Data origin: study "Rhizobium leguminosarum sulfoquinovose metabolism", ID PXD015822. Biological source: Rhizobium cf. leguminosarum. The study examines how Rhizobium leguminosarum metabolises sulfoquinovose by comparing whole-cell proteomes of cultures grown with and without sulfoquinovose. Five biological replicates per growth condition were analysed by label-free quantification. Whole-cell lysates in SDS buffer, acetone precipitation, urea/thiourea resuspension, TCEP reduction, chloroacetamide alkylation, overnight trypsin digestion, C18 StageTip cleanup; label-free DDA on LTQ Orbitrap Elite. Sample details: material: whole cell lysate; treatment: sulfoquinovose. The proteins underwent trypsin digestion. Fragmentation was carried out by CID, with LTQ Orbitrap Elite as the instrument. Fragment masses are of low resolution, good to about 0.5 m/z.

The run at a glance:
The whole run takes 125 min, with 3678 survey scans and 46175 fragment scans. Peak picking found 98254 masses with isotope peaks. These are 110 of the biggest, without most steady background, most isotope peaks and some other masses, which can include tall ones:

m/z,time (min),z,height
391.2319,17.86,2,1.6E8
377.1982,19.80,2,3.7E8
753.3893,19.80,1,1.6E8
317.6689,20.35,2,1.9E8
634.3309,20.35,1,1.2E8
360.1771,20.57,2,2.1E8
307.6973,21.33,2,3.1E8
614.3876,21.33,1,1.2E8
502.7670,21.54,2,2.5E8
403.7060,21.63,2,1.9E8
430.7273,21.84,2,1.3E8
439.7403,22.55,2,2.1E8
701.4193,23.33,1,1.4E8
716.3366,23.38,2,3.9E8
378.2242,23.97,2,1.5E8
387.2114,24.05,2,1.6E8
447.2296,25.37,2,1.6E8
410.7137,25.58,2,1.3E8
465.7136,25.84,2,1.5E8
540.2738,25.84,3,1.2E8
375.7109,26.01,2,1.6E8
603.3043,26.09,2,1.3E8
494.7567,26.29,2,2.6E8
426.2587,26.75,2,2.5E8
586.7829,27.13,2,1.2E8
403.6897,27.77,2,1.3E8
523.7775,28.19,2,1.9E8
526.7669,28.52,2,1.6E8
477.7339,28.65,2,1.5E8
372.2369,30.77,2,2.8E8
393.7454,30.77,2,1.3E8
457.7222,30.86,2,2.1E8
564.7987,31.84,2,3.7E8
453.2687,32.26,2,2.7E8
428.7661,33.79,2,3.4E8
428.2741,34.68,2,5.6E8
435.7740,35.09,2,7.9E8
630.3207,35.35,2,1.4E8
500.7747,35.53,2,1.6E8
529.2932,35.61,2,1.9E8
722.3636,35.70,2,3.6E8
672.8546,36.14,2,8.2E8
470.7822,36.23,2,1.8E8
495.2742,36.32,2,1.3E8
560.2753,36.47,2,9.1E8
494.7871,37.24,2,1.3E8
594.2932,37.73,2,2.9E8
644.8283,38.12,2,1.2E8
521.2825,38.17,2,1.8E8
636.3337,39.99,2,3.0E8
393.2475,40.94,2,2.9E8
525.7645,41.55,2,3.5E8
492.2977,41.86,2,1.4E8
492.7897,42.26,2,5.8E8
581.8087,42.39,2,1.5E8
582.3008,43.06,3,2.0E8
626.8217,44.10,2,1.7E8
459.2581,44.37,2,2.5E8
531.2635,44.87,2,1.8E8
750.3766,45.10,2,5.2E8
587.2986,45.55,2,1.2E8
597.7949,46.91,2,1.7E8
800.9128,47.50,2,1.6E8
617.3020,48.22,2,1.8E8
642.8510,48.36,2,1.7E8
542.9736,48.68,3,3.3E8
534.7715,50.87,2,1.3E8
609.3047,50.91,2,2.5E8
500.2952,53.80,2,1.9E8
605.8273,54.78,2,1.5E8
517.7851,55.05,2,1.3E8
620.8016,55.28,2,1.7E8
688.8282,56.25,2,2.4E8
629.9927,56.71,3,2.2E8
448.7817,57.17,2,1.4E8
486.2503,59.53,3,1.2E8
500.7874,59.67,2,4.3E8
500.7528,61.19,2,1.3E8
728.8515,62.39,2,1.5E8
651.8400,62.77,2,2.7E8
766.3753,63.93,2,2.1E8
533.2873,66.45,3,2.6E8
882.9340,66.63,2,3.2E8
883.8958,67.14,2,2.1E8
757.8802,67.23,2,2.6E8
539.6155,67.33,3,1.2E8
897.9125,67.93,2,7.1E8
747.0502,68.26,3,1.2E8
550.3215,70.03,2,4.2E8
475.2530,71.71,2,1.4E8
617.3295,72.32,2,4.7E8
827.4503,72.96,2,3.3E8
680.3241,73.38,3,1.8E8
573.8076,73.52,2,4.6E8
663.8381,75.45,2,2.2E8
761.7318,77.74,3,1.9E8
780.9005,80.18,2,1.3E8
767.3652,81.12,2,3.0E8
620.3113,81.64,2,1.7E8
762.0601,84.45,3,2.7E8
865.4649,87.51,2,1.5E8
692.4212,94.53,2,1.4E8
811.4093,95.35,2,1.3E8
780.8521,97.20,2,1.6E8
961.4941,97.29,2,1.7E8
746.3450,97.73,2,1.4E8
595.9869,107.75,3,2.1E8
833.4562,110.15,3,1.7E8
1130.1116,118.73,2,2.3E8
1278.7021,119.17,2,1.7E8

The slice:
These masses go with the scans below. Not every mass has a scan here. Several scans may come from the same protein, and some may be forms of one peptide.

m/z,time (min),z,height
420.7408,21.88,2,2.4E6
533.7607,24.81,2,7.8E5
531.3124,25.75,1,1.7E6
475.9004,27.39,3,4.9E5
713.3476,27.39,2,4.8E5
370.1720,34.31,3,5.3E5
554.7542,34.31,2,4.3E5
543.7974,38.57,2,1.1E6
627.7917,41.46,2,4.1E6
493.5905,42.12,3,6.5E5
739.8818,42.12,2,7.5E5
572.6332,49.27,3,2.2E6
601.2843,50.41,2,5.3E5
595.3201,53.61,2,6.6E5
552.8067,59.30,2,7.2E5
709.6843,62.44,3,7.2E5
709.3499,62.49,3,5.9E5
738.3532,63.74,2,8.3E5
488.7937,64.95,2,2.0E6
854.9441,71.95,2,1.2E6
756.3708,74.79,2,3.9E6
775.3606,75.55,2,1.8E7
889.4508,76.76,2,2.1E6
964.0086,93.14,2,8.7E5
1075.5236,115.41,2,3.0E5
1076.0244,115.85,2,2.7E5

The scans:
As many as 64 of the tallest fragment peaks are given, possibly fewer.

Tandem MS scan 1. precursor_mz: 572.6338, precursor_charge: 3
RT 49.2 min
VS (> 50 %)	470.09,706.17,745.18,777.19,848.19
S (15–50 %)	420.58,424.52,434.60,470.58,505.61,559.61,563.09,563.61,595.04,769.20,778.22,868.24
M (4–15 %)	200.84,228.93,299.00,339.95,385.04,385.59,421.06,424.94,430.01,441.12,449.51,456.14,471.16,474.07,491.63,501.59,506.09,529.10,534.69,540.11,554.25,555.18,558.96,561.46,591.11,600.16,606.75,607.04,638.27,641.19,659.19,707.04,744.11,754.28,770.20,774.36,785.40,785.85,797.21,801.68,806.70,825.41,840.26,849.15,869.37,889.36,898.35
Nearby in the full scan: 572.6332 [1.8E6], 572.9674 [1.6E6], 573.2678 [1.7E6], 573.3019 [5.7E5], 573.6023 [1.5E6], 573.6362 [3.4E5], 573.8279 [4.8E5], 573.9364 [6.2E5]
Ranking:
#1 LGKPLEMVAADSEVEK (99%)
Source protein: Glutathione S-transferase family protein (HLI17_06615, A0A7Y2W4T5, Rhizobium laguerreae)
Marked peaks: {"299.00": "b3", "385.04": "b7++", "424.52": "y8++", "434.60": "b8++", "470.09": "b9++", "474.07": "y9++", "505.61": "b10++", "554.25": "b11-H2O++", "563.61": "b11++", "591.11": "y5", "606.75": "b12++", "638.27": "b6", "706.17": "y6", "707.04": "y6 13C", "769.20": "b7", "770.20": "b7 13C", "777.19": "y7", "778.22": "y7 13C", "785.40": "b15++", "801.68": "y15++", "848.19": "y8", "849.15": "y8 13C", "868.24": "b8", "869.37": "b8 13C"}

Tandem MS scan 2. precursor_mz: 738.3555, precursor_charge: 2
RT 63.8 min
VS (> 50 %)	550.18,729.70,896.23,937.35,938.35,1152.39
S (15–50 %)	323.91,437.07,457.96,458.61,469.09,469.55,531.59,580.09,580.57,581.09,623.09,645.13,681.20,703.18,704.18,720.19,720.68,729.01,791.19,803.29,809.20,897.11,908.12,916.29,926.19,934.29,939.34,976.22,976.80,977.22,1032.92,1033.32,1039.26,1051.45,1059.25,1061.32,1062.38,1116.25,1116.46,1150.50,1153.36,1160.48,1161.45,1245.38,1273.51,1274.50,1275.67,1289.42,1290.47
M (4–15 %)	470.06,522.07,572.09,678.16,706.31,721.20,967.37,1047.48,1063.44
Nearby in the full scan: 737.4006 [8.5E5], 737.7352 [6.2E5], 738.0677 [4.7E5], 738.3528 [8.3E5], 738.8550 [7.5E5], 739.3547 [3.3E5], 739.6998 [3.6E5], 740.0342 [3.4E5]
Ranking:
#1 MVEGYSQMIIHPA (99%)
Source protein: a variant or close relative of Glutathione S-transferase family protein (HLI17_06615, A0A7Y2W4T5, Rhizobium laguerreae)
Marked peaks: {"323.91": "y3", "437.07": "y4", "550.18": "y5", "580.09": "b5", "623.09": "y11++", "681.20": "y6", "729.01": "parent-H2O++", "809.20": "y7", "896.23": "y8", "897.11": "y8 13C", "908.12": "b8-H2O", "926.19": "b8", "1039.26": "b9", "1059.25": "y9", "1116.25": "y10", "1152.39": "b10", "1153.36": "b10 13C", "1245.38": "y11", "1289.42": "b11", "1290.47": "b11 13C"}

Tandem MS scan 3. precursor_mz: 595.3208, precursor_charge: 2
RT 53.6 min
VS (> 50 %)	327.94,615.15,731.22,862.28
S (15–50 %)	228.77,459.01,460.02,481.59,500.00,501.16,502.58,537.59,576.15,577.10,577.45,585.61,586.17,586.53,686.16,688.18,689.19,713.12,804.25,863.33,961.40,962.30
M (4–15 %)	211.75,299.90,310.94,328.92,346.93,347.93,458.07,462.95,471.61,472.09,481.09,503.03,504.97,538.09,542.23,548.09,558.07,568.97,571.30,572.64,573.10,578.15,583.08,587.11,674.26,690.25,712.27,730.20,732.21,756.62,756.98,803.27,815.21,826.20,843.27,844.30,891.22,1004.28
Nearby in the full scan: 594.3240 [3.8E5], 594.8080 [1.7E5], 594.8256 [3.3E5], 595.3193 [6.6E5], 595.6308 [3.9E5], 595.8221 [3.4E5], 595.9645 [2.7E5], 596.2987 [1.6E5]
Ranking:
#1 NNVMGTLITAR (99%)
Source protein: Capsular biosynthesis protein (A4U53_25590, A0A179BNT6, Rhizobium leguminosarum)
Marked peaks: {"228.77": "b2", "299.90": "a3", "310.94": "b3-NH3", "327.94": "b3", "346.93": "y3", "459.01": "b4", "460.02": "y4", "481.09": "y9++", "538.09": "y10++", "573.10": "y5", "586.17": "parent-H2O++", "674.26": "y6", "712.27": "b7-H2O", "713.12": "b7-NH3", "730.20": "b7", "731.22": "y7", "732.21": "y7 13C", "815.21": "a8", "826.20": "b8-NH3", "843.27": "b8", "844.30": "y8-H2O", "862.28": "y8", "863.33": "y8 13C", "961.40": "y9"}

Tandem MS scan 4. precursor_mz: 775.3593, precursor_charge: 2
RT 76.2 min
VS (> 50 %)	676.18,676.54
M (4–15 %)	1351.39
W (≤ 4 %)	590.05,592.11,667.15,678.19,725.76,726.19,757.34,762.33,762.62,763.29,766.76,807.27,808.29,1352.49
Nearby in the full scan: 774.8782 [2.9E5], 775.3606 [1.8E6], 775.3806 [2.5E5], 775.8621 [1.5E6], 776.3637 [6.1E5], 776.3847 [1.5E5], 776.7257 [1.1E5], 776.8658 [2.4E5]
Ranking: not identified

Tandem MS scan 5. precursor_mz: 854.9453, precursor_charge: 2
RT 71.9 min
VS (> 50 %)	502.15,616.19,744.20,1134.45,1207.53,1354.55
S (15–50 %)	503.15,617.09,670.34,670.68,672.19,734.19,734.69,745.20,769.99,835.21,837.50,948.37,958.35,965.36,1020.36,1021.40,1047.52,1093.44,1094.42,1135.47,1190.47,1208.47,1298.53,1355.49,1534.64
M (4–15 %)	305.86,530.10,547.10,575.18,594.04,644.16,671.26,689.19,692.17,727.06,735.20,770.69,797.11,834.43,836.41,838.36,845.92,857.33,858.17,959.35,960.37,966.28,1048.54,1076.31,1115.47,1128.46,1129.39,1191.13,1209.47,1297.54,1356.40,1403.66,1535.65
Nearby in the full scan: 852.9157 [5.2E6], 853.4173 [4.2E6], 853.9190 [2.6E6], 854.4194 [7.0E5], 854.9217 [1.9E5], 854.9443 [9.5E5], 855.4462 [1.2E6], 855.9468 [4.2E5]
Ranking:
#1 VAALGYNYIQNPVMR (99%)
Source protein: Myo-inositol 2-dehydrogenase (B5P46_10280, A0A4Q1UDA5, Rhizobium leguminosarum)
Marked peaks: {"502.15": "y4", "503.15": "y4 13C", "575.18": "b6", "616.19": "y5", "617.09": "y5 13C", "672.19": "b7-NH3", "689.19": "b7", "734.19": "y12++", "744.20": "y6", "745.20": "y6 13C", "769.99": "y13++", "835.21": "b8-NH3", "836.41": "b8-NH3 13C", "845.92": "parent-H2O++", "857.33": "y7", "948.37": "b9-NH3", "965.36": "b9", "966.28": "b9 13C", "1020.36": "y8", "1021.40": "y8 13C", "1093.44": "b10", "1094.42": "b10 13C", "1134.45": "y9", "1135.47": "y9 13C", "1190.47": "b11-NH3", "1207.53": "b11", "1208.47": "b11 13C", "1297.54": "y10", "1354.55": "y11", "1355.49": "y11 13C", "1403.66": "b13", "1534.64": "b14", "1535.65": "b14 13C"}

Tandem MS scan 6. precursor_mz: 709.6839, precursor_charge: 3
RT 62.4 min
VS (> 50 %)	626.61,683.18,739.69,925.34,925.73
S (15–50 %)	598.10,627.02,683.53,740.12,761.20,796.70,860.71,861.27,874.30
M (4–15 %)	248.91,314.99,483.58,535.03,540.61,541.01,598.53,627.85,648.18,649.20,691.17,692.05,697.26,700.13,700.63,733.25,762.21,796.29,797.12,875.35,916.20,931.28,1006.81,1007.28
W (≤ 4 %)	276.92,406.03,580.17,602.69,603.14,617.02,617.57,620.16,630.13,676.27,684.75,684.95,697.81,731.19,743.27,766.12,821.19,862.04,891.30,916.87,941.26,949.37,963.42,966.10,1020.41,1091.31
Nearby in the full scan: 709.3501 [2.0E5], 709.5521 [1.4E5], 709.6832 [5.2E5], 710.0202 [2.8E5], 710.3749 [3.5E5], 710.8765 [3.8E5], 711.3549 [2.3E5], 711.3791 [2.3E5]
Ranking:
#1 LYEELLIGDNPETTEHPR isolated at M+1 (99%)
Source protein: Capsular biosynthesis protein (A4U53_25590, A0A179BNT6, Rhizobium leguminosarum)
Marked peaks: {"248.91": "a2", "276.92": "b2", "406.03": "b3", "483.58": "y8++", "535.03": "b4", "540.61": "y9++", "598.10": "y10++", "626.61": "y11++", "630.13": "b5-H2O", "648.18": "b5", "649.20": "b5 13C", "683.18": "y12++", "733.25": "a6", "739.69": "y13++", "740.12": "y6", "743.27": "b6-H2O", "761.20": "b6", "762.21": "b6 13C", "796.70": "y14++", "860.71": "y15++", "874.30": "b7", "875.35": "b7 13C", "925.34": "y16++", "931.28": "b8", "1006.81": "y17++"}

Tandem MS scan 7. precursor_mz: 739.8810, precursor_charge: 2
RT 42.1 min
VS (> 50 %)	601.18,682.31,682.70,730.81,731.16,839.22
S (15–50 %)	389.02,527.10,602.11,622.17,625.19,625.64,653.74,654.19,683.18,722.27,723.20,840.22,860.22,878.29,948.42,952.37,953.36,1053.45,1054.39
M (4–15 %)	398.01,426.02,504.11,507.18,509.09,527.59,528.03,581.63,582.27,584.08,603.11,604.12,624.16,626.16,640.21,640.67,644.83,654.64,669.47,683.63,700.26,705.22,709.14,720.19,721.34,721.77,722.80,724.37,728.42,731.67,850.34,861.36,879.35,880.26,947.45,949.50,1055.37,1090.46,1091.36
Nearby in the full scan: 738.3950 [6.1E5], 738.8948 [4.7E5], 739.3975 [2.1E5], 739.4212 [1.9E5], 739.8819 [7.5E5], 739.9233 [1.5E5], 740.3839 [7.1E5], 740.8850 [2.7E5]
Ranking:
#1 DGGPVTLTHPDITR (99%)
Source protein: Capsular biosynthesis protein (A4U53_25590, A0A179BNT6, Rhizobium leguminosarum)
Marked peaks: {"389.02": "y3", "398.01": "a5", "426.02": "b5", "504.11": "y4", "509.09": "b6-H2O", "527.10": "b6", "584.08": "y5-NH3", "601.18": "y5", "602.11": "y5 13C", "622.17": "b7-H2O", "625.19": "y11++", "640.21": "b7", "653.74": "y12++", "682.31": "y13++", "731.16": "parent-H2O++", "839.22": "y7", "840.22": "y7 13C", "850.34": "a9", "860.22": "b9-H2O", "861.36": "b9-H2O 13C", "878.29": "b9", "879.35": "b9 13C", "952.37": "y8", "953.36": "y8 13C", "1053.45": "y9", "1090.46": "b11"}

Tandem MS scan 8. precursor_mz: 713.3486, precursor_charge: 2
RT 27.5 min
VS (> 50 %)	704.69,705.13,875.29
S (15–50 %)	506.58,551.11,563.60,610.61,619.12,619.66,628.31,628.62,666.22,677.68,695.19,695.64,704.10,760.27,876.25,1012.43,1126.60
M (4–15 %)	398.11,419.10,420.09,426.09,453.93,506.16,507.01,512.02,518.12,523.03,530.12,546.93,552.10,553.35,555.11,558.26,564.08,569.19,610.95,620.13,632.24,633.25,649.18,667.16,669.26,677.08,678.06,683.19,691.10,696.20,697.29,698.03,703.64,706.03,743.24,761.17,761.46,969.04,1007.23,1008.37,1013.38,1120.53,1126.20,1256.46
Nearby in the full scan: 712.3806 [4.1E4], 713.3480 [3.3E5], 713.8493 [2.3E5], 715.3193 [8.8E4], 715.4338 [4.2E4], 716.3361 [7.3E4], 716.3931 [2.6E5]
Ranking:
#1 AVENHDGANVLMR (99%)
Source protein: Myo-inositol 2-dehydrogenase (B5P46_10280, A0A4Q1UDA5, Rhizobium leguminosarum)
Marked peaks: {"419.10": "y3", "506.58": "y9++", "518.12": "y4", "523.03": "a5", "551.11": "b5", "563.60": "y10++", "628.31": "y11++", "632.24": "y5", "649.18": "b6-NH3", "666.22": "b6", "667.16": "b6 13C", "677.68": "y12++", "695.19": "a7", "704.10": "parent-H2O++", "743.24": "y7-NH3", "760.27": "y7", "761.17": "y7 13C", "875.29": "y8", "876.25": "y8 13C", "1007.23": "b10", "1008.37": "b10 13C", "1012.43": "y9", "1013.38": "y9 13C", "1120.53": "b11", "1126.60": "y10"}

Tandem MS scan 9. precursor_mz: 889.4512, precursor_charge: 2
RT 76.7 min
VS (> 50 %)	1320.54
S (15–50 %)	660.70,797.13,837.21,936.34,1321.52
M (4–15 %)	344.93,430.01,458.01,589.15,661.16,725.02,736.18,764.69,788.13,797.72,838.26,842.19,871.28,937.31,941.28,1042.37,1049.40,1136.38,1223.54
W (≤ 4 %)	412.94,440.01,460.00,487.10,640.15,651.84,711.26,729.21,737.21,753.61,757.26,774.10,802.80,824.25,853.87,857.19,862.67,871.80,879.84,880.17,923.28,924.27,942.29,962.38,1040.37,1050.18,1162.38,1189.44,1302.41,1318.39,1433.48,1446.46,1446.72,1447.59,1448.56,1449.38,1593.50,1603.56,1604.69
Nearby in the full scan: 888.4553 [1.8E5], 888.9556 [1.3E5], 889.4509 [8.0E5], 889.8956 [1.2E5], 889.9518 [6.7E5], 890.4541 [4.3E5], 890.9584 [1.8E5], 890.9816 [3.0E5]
Ranking:
#1 AISGEPSSIVTFEDGLR (99%)
Source protein: Myo-inositol 2-dehydrogenase (B5P46_10280, A0A4Q1UDA5, Rhizobium leguminosarum)
Marked peaks: {"344.93": "y3", "430.01": "a5", "440.01": "b5-H2O", "458.01": "b5", "460.00": "y4", "589.15": "y5", "660.70": "y12++", "729.21": "b8", "736.18": "y6", "737.21": "y6 13C", "797.13": "y15++", "824.25": "b9-H2O", "837.21": "y7", "838.26": "y7 13C", "842.19": "b9", "853.87": "y16++", "923.28": "b10-H2O", "924.27": "b10-H2O 13C", "936.34": "y8", "937.31": "y8 13C", "941.28": "b10", "942.29": "b10 13C", "1042.37": "b11", "1049.40": "y9", "1136.38": "y10", "1189.44": "b12", "1223.54": "y11", "1302.41": "y12-H2O", "1318.39": "b13", "1320.54": "y12", "1321.52": "y12 13C", "1433.48": "b14", "1603.56": "b16", "1604.69": "b16 13C"}

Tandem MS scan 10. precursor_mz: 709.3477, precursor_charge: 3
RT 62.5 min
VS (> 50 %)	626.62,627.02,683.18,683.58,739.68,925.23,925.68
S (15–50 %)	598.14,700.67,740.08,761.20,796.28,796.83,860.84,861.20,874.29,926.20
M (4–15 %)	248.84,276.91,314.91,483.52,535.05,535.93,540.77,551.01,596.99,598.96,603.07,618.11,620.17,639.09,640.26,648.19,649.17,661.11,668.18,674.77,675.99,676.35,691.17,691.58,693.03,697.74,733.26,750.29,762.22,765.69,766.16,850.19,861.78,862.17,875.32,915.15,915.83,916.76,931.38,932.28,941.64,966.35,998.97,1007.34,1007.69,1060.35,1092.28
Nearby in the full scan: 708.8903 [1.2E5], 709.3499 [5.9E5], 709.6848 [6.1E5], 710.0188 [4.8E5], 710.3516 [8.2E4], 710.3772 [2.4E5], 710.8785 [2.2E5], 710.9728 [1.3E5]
Ranking:
#1 LYEELLIGDNPETTEHPR (99%)
Source protein: Capsular biosynthesis protein (A4U53_25590, A0A179BNT6, Rhizobium leguminosarum)
Marked peaks: {"276.91": "b2", "483.52": "y8++", "535.05": "b4", "540.77": "y9++", "598.14": "y10++", "618.11": "y11-NH3++ or y11-H2O++", "626.62": "y11++", "639.09": "y5", "648.19": "b5", "683.18": "y12++", "733.26": "a6", "739.68": "y13++", "761.20": "b6", "762.22": "b6 13C", "796.83": "y14++", "850.19": "b15-H2O++", "860.84": "y15++", "874.29": "b7", "875.32": "b7 13C", "916.76": "y16-NH3++ or y16-H2O++", "925.68": "y16++", "931.38": "b8", "932.28": "b8 13C", "966.35": "y8", "1007.34": "y17++"}

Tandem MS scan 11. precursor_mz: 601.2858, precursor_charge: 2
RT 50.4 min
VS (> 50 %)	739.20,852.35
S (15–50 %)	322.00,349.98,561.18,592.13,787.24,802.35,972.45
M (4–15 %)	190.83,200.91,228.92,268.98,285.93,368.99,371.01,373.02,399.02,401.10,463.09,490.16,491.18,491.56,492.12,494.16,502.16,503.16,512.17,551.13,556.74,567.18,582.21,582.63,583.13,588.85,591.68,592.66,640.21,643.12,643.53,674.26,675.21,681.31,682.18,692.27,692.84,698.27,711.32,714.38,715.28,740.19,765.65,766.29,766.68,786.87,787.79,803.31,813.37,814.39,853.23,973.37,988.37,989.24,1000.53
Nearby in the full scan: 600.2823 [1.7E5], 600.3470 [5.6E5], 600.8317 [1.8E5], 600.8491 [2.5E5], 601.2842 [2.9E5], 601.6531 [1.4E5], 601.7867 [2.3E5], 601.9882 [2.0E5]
Ranking:
#1 YWLGDTYQR (90%)
Source protein: a variant or close relative of Capsular biosynthesis protein (A4U53_25590, A0A179BNT6, Rhizobium leguminosarum)
Marked peaks: {"322.00": "a2", "349.98": "b2", "463.09": "b3", "492.12": "a4", "502.16": "b4-H2O", "567.18": "y4", "592.13": "parent-H2O++", "682.18": "y5", "739.20": "y6", "740.19": "y6 13C", "852.35": "y7", "853.23": "y7 13C"}

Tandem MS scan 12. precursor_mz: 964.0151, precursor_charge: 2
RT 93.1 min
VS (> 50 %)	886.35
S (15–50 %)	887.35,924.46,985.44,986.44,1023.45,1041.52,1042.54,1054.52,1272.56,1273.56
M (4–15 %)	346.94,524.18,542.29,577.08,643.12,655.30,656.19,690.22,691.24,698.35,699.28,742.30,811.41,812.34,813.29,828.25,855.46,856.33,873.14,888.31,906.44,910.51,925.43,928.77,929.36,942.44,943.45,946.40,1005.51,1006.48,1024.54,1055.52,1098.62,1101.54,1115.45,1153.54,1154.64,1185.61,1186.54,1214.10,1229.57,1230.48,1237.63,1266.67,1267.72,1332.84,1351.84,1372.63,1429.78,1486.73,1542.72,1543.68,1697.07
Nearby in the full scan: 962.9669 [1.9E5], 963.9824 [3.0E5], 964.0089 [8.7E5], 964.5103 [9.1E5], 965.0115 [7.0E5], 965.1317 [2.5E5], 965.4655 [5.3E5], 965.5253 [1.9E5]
Ranking:
#1 ISAIGGGVSSIVPVLDDDGR (90%)
Source protein: Glutathione S-transferase family protein (HLI17_06615, A0A7Y2W4T5, Rhizobium laguerreae)
Marked peaks: {"577.08": "y5", "655.30": "b8", "690.22": "y6", "691.24": "y6 13C", "742.30": "b9", "811.41": "b10-H2O", "812.34": "b10-NH3", "886.35": "y8", "887.35": "y8 13C", "924.46": "b11-H2O", "942.44": "b11", "943.45": "b11 13C", "985.44": "y9", "986.44": "y9 13C", "1023.45": "b12-H2O", "1024.54": "b12-H2O 13C", "1041.52": "b12", "1042.54": "b12 13C", "1098.62": "y10", "1185.61": "y11", "1237.63": "b14", "1272.56": "y12", "1273.56": "y12 13C", "1332.84": "b15-H2O", "1542.72": "y16"}

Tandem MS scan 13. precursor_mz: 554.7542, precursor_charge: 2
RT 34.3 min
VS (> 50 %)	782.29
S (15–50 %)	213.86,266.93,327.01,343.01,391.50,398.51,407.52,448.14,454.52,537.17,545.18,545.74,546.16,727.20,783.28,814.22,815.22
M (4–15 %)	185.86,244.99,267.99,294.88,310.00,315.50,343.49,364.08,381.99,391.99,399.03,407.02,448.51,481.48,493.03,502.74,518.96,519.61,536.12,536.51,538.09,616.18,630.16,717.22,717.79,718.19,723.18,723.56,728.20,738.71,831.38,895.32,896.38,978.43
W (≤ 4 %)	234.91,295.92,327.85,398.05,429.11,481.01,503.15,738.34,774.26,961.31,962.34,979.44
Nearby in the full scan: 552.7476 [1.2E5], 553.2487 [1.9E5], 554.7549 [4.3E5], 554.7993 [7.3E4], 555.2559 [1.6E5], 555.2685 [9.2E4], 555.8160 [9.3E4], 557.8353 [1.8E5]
Ranking:
#1 FFSPHC(+57.02)WK (85%)
#2 anything else (15%)
Source protein: Glutathione S-transferase family protein (HLI17_06615, A0A7Y2W4T5, Rhizobium laguerreae)
Marked peaks: {"266.93": "a2", "294.88": "b2", "315.50": "y4++", "381.99": "b3", "407.52": "y6++", "493.03": "y3", "545.74": "parent-H2O++", "616.18": "b5", "630.16": "y4", "727.20": "y5", "728.20": "y5 13C", "814.22": "y6", "815.22": "y6 13C", "961.31": "y7"}

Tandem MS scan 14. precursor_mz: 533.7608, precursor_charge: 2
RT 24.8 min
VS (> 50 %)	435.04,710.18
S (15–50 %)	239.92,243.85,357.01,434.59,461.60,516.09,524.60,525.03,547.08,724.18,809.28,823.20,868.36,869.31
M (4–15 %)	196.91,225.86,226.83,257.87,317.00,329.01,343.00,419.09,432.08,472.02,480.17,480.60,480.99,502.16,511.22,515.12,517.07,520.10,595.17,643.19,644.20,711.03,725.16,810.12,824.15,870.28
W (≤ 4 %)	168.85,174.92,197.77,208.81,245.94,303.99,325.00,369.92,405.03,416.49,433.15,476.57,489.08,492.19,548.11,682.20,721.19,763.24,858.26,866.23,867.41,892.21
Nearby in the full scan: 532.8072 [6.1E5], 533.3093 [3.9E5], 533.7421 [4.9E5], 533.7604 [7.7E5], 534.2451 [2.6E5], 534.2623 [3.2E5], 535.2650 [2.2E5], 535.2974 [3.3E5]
Ranking:
#1 GSIVYDQER (99%)
Source protein: Myo-inositol 2-dehydrogenase (B5P46_10280, A0A4Q1UDA5, Rhizobium leguminosarum)
Marked peaks: {"174.92": "y1", "239.92": "b3-H2O", "257.87": "b3", "303.99": "y2", "357.01": "b4", "405.03": "y6++", "432.08": "y3", "461.60": "y7++", "502.16": "b5-H2O", "520.10": "b5", "524.60": "parent-H2O++", "547.08": "y4", "548.11": "y4 13C", "710.18": "y5", "711.03": "y5 13C", "763.24": "b7", "809.28": "y6", "810.12": "y6 13C", "892.21": "b8"}

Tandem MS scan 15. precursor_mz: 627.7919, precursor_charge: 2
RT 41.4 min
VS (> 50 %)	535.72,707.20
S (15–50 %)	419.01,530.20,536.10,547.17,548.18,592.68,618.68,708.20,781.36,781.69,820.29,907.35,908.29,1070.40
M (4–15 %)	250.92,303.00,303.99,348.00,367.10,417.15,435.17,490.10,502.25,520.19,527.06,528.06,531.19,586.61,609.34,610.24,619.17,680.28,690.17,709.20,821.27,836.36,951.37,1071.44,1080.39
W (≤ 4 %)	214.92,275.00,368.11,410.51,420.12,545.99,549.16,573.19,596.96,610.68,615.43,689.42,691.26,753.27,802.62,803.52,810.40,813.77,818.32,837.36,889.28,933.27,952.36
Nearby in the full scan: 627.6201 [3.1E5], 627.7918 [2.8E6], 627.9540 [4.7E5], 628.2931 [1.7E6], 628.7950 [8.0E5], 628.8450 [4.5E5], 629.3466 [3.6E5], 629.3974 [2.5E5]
Ranking:
#1 ALYSLC(+57.02)GADER (99%)
Source protein: Glutathione S-transferase family protein (HLI17_06615, A0A7Y2W4T5, Rhizobium laguerreae)
Marked peaks: {"303.99": "y2", "348.00": "b3", "417.15": "b4-H2O", "419.01": "y3", "420.12": "y3 13C", "435.17": "b4", "490.10": "y4", "520.19": "a5", "530.20": "b5-H2O", "531.19": "b5-H2O 13C", "535.72": "y9++", "547.17": "y5", "592.68": "y10++", "618.68": "parent-H2O++", "680.28": "a6", "690.17": "y6-NH3 or b6-H2O", "707.20": "y6", "818.32": "b8-H2O", "820.29": "y7", "821.27": "y7 13C", "836.36": "b8", "837.36": "b8 13C", "889.28": "y8-H2O", "907.35": "y8", "908.29": "y8 13C", "933.27": "b9-H2O", "951.37": "b9", "952.36": "b9 13C", "1070.40": "y9", "1071.44": "y9 13C", "1080.39": "b10"}

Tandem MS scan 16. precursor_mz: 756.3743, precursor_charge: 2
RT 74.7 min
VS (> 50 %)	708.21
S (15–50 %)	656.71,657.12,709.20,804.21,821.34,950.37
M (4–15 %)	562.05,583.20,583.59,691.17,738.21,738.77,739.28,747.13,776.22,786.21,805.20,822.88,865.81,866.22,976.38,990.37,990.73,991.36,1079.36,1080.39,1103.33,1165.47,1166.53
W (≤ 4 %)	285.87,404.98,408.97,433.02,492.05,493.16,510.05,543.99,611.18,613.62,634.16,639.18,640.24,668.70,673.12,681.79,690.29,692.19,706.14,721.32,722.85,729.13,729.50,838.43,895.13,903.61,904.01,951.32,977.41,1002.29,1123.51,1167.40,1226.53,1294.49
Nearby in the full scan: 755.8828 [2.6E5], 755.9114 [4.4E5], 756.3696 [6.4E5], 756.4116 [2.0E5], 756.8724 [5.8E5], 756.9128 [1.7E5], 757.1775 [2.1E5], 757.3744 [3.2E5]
Ranking:
#1 GLDFEEIPTTYAR (99%)
Source protein: Glutathione S-transferase family protein (HLI17_06615, A0A7Y2W4T5, Rhizobium laguerreae)
Marked peaks: {"285.87": "b3", "408.97": "y3", "433.02": "b4", "492.05": "y4-H2O", "510.05": "y4", "562.05": "b5", "611.18": "y5", "613.62": "y10++", "673.12": "b6-H2O", "690.29": "y6-H2O", "691.17": "b6", "692.19": "b6 13C", "708.21": "y6", "709.20": "y6 13C", "776.22": "a7", "786.21": "b7-H2O", "804.21": "b7", "805.20": "b7 13C", "821.34": "y7", "950.37": "y8", "951.32": "y8 13C", "1002.29": "b9", "1079.36": "y9", "1080.39": "y9 13C", "1103.33": "b10", "1226.53": "y10"}

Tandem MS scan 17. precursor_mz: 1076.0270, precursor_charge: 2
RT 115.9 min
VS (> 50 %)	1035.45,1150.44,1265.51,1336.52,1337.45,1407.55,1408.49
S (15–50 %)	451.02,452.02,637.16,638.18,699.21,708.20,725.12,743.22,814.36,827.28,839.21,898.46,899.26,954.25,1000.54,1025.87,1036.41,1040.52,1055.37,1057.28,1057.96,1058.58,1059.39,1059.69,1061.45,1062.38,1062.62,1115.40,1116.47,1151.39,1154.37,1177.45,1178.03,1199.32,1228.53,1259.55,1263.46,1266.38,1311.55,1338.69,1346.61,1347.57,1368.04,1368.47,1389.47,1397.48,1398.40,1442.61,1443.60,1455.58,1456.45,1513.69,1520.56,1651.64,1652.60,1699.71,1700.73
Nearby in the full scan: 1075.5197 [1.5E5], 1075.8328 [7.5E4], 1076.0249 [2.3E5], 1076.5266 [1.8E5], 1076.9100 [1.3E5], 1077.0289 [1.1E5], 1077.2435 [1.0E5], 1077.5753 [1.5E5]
Ranking:
#1 VSAGLAMLAADDPVMAWFER isolated at M+1 (99%)
Source protein: Glutathione S-transferase family protein (HLI17_06615, A0A7Y2W4T5, Rhizobium laguerreae)
Marked peaks: {"451.02": "y3", "637.16": "y4", "638.18": "y4 13C", "708.20": "y5", "743.22": "b8", "814.36": "b9", "839.21": "y6", "1000.54": "b11", "1025.87": "y19++", "1035.45": "y8", "1036.41": "y8 13C", "1115.40": "b12", "1116.47": "b12 13C", "1150.44": "y9", "1151.39": "y9 13C", "1265.51": "y10", "1266.38": "y10 13C", "1311.55": "b14", "1336.52": "y11", "1337.45": "y11 13C", "1407.55": "y12", "1408.49": "y12 13C", "1442.61": "b15", "1443.60": "b15 13C", "1513.69": "b16", "1520.56": "y13", "1651.64": "y14", "1699.71": "b17", "1700.73": "b17 13C"}

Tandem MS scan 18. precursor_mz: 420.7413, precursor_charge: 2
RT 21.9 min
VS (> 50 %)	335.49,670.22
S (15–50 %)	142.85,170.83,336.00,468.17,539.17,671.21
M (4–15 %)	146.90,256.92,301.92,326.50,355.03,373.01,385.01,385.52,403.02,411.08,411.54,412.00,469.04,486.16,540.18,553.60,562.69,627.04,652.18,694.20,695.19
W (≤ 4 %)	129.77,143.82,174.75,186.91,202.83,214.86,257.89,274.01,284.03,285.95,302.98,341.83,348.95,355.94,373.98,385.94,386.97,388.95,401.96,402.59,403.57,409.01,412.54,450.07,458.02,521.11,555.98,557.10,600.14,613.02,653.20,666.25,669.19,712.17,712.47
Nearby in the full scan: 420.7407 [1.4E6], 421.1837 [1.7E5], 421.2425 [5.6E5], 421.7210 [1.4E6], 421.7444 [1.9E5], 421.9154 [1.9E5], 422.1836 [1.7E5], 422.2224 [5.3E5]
Ranking:
#1 AVMALAHK (99%)
Source protein: Glutathione S-transferase family protein (HLI17_06615, A0A7Y2W4T5, Rhizobium laguerreae)
Marked peaks: {"142.85": "a2", "146.90": "y1", "170.83": "b2", "274.01": "a3", "301.92": "b3", "335.49": "y6++", "355.03": "y3", "355.94": "y3 13C", "373.01": "b4", "373.98": "b4 13C", "385.01": "y7++", "411.54": "parent-H2O++", "468.17": "y4", "469.04": "y4 13C", "486.16": "b5", "521.11": "y5-H2O", "539.17": "y5", "540.18": "y5 13C", "652.18": "y6-H2O", "670.22": "y6", "671.21": "y6 13C", "694.20": "b7", "695.19": "b7 13C"}

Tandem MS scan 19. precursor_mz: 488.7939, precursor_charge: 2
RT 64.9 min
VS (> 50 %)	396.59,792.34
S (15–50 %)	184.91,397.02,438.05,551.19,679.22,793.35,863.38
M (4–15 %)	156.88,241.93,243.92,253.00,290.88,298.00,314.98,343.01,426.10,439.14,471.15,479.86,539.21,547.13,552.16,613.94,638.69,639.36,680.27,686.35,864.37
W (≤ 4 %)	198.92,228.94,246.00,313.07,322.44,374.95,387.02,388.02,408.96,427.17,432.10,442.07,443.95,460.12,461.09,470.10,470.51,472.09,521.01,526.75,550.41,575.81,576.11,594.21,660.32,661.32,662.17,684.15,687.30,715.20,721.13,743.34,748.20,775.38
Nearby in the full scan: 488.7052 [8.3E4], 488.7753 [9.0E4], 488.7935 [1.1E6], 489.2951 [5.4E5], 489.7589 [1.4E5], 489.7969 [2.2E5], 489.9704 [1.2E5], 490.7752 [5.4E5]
Ranking:
#1 IALQIFGSK (98%)
Source protein: Myo-inositol 2-dehydrogenase (B5P46_10280, A0A4Q1UDA5, Rhizobium leguminosarum)
Marked peaks: {"156.88": "a2", "184.91": "b2", "290.88": "y3", "298.00": "b3", "396.59": "y7++", "426.10": "b4", "427.17": "b4 13C", "432.10": "y8++", "438.05": "y4", "439.14": "y4 13C", "479.86": "parent-H2O++", "539.21": "b5", "551.19": "y5", "552.16": "y5 13C", "662.17": "y6-NH3", "679.22": "y6", "680.27": "y6 13C", "686.35": "b6", "687.30": "b6 13C", "743.34": "b7", "775.38": "y7-NH3", "792.34": "y7", "793.35": "y7 13C", "863.38": "y8", "864.37": "y8 13C"}

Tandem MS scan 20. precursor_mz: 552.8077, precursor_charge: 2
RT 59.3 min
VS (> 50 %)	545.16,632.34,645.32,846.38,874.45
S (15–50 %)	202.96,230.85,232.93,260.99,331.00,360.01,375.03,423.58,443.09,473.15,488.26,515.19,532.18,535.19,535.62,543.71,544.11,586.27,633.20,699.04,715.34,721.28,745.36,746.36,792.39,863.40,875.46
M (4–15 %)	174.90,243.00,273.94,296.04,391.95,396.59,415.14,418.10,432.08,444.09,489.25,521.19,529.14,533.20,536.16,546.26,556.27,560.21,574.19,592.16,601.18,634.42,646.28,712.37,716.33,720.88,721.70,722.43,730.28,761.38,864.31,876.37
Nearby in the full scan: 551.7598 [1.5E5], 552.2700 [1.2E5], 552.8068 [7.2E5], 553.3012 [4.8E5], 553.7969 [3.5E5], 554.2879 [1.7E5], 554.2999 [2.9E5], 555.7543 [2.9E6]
Ranking:
#1 MVELSGLTVR (99%)
Source protein: Capsular biosynthesis protein (A4U53_25590, A0A179BNT6, Rhizobium leguminosarum)
Marked peaks: {"174.90": "y1", "202.96": "a2", "230.85": "b2", "273.94": "y2", "360.01": "b3", "375.03": "y3", "473.15": "b4", "488.26": "y4", "544.11": "parent-H2O++", "545.16": "y5", "546.26": "y5 13C", "560.21": "b5", "632.34": "y6", "633.20": "y6 13C", "712.37": "b7-H2O", "730.28": "b7", "745.36": "y7", "746.36": "y7 13C", "874.45": "y8", "875.46": "y8 13C"}

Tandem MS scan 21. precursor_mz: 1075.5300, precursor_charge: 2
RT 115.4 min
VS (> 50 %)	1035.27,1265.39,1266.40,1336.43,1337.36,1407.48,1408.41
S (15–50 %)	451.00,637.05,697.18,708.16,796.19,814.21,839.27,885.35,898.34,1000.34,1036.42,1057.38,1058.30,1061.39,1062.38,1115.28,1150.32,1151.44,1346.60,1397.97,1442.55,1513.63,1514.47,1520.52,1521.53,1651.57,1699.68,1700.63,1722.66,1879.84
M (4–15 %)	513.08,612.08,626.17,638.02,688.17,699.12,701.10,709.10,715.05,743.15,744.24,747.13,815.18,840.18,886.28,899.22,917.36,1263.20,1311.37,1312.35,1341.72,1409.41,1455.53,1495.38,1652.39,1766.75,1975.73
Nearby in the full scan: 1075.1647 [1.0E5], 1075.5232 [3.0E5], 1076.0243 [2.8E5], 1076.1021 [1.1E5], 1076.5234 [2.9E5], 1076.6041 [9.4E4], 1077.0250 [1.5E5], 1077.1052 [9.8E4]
Ranking:
#1 VSAGLAMLAADDPVMAWFER (90%)
Source protein: Glutathione S-transferase family protein (HLI17_06615, A0A7Y2W4T5, Rhizobium laguerreae)
Marked peaks: {"451.00": "y3", "612.08": "b7-H2O", "637.05": "y4", "638.02": "y4 13C", "708.16": "y5", "709.10": "y5 13C", "743.15": "b8", "796.19": "b9-H2O", "814.21": "b9", "815.18": "b9 13C", "839.27": "y6", "840.18": "y6 13C", "885.35": "b10", "886.28": "b10 13C", "1000.34": "b11", "1035.27": "y8", "1036.42": "y8 13C", "1115.28": "b12", "1150.32": "y9", "1151.44": "y9 13C", "1265.39": "y10", "1266.40": "y10 13C", "1311.37": "b14", "1336.43": "y11", "1337.36": "y11 13C", "1407.48": "y12", "1408.41": "y12 13C", "1442.55": "b15", "1513.63": "b16", "1514.47": "b16 13C", "1520.52": "y13", "1521.53": "y13 13C", "1651.57": "y14", "1652.39": "y14 13C", "1699.68": "b17", "1700.63": "b17 13C", "1722.66": "y15", "1975.73": "b19"}

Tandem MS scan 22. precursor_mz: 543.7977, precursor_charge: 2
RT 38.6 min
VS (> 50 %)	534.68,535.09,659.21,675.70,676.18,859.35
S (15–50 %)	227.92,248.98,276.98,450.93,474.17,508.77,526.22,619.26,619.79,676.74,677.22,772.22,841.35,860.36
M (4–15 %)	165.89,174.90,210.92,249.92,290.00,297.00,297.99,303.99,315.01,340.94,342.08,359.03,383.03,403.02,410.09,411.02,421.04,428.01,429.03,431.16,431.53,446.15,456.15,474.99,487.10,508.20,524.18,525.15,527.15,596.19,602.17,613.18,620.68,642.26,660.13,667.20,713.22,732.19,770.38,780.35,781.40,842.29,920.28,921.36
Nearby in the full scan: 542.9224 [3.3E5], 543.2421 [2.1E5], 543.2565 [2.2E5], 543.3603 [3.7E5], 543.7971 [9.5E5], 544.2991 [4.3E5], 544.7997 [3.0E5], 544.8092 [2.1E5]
Ranking:
#1 LNSLNAALDR (99%)
Source protein: Capsular biosynthesis protein (A4U53_25590, A0A179BNT6, Rhizobium leguminosarum)
Marked peaks: {"174.90": "y1", "210.92": "b2-NH3", "227.92": "b2", "290.00": "y2", "297.00": "b3-H2O", "297.99": "b3-NH3", "315.01": "b3", "403.02": "y3", "410.09": "b4-H2O", "428.01": "b4", "456.15": "y4-H2O", "474.17": "y4", "474.99": "y4 13C", "487.10": "y9++", "524.18": "b5-H2O", "525.15": "b5-NH3", "534.68": "parent-H2O++", "596.19": "b6-NH3", "613.18": "b6", "642.26": "y6-NH3", "659.21": "y6", "660.13": "y6 13C", "667.20": "b7-NH3", "772.22": "y7", "780.35": "b8-NH3", "841.35": "y8-H2O", "859.35": "y8", "860.36": "y8 13C"}

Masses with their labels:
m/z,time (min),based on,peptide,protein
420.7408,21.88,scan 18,AVMALAHK,Glutathione S-transferase family protein (A0A7Y2W4T5)
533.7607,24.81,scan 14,GSIVYDQER,Myo-inositol 2-dehydrogenase (A0A4Q1UDA5)
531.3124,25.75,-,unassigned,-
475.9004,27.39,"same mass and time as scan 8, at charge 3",AVENHDGANVLMR,Myo-inositol 2-dehydrogenase (A0A4Q1UDA5)
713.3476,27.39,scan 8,AVENHDGANVLMR,Myo-inositol 2-dehydrogenase (A0A4Q1UDA5)
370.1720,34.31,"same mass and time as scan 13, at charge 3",FFSPHC(+57.02)WK,Glutathione S-transferase family protein (A0A7Y2W4T5)
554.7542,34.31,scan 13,FFSPHC(+57.02)WK,Glutathione S-transferase family protein (A0A7Y2W4T5)
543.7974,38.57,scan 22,LNSLNAALDR,Capsular biosynthesis protein (A0A179BNT6)
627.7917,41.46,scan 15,ALYSLC(+57.02)GADER,Glutathione S-transferase family protein (A0A7Y2W4T5)
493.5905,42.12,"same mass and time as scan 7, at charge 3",DGGPVTLTHPDITR,Capsular biosynthesis protein (A0A179BNT6)
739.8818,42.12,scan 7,DGGPVTLTHPDITR,Capsular biosynthesis protein (A0A179BNT6)
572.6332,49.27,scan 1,LGKPLEMVAADSEVEK,Glutathione S-transferase family protein (A0A7Y2W4T5)
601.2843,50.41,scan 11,YWLGDTYQR,a variant or close relative of Capsular biosynthesis protein (A0A179BNT6)
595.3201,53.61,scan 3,NNVMGTLITAR,Capsular biosynthesis protein (A0A179BNT6)
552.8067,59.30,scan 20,MVELSGLTVR,Capsular biosynthesis protein (A0A179BNT6)
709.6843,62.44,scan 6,LYEELLIGDNPETTEHPR isolated at M+1,Capsular biosynthesis protein (A0A179BNT6)
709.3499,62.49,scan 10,LYEELLIGDNPETTEHPR,Capsular biosynthesis protein (A0A179BNT6)
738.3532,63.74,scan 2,MVEGYSQMIIHPA,a variant or close relative of Glutathione S-transferase family protein (A0A7Y2W4T5)
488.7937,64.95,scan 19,IALQIFGSK,Myo-inositol 2-dehydrogenase (A0A4Q1UDA5)
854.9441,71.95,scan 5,VAALGYNYIQNPVMR,Myo-inositol 2-dehydrogenase (A0A4Q1UDA5)
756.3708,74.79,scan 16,GLDFEEIPTTYAR,Glutathione S-transferase family protein (A0A7Y2W4T5)
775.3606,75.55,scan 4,unassigned,-
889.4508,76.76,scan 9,AISGEPSSIVTFEDGLR,Myo-inositol 2-dehydrogenase (A0A4Q1UDA5)
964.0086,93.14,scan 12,ISAIGGGVSSIVPVLDDDGR,Glutathione S-transferase family protein (A0A7Y2W4T5)
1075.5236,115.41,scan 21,VSAGLAMLAADDPVMAWFER,Glutathione S-transferase family protein (A0A7Y2W4T5)
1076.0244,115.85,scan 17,VSAGLAMLAADDPVMAWFER isolated at M+1,Glutathione S-transferase family protein (A0A7Y2W4T5)

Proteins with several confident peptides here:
- Scans 1, 2, 12, 13, 15, 16, 17, 18 and 21: 8 peptides of Glutathione S-transferase family protein (HLI17_06615, A0A7Y2W4T5, Rhizobium laguerreae) or of its close relatives.
- Scans 3, 6, 7, 10, 11, 20 and 22: 6 peptides of Capsular biosynthesis protein (A4U53_25590, A0A179BNT6, Rhizobium leguminosarum) or of its close relatives.
- Scans 5, 8, 9, 14 and 19: 5 peptides of Myo-inositol 2-dehydrogenase (B5P46_10280, A0A4Q1UDA5, Rhizobium leguminosarum). These scans cover residues 125-139, 226-238, 260-277 and 334-350 of its 371 residues.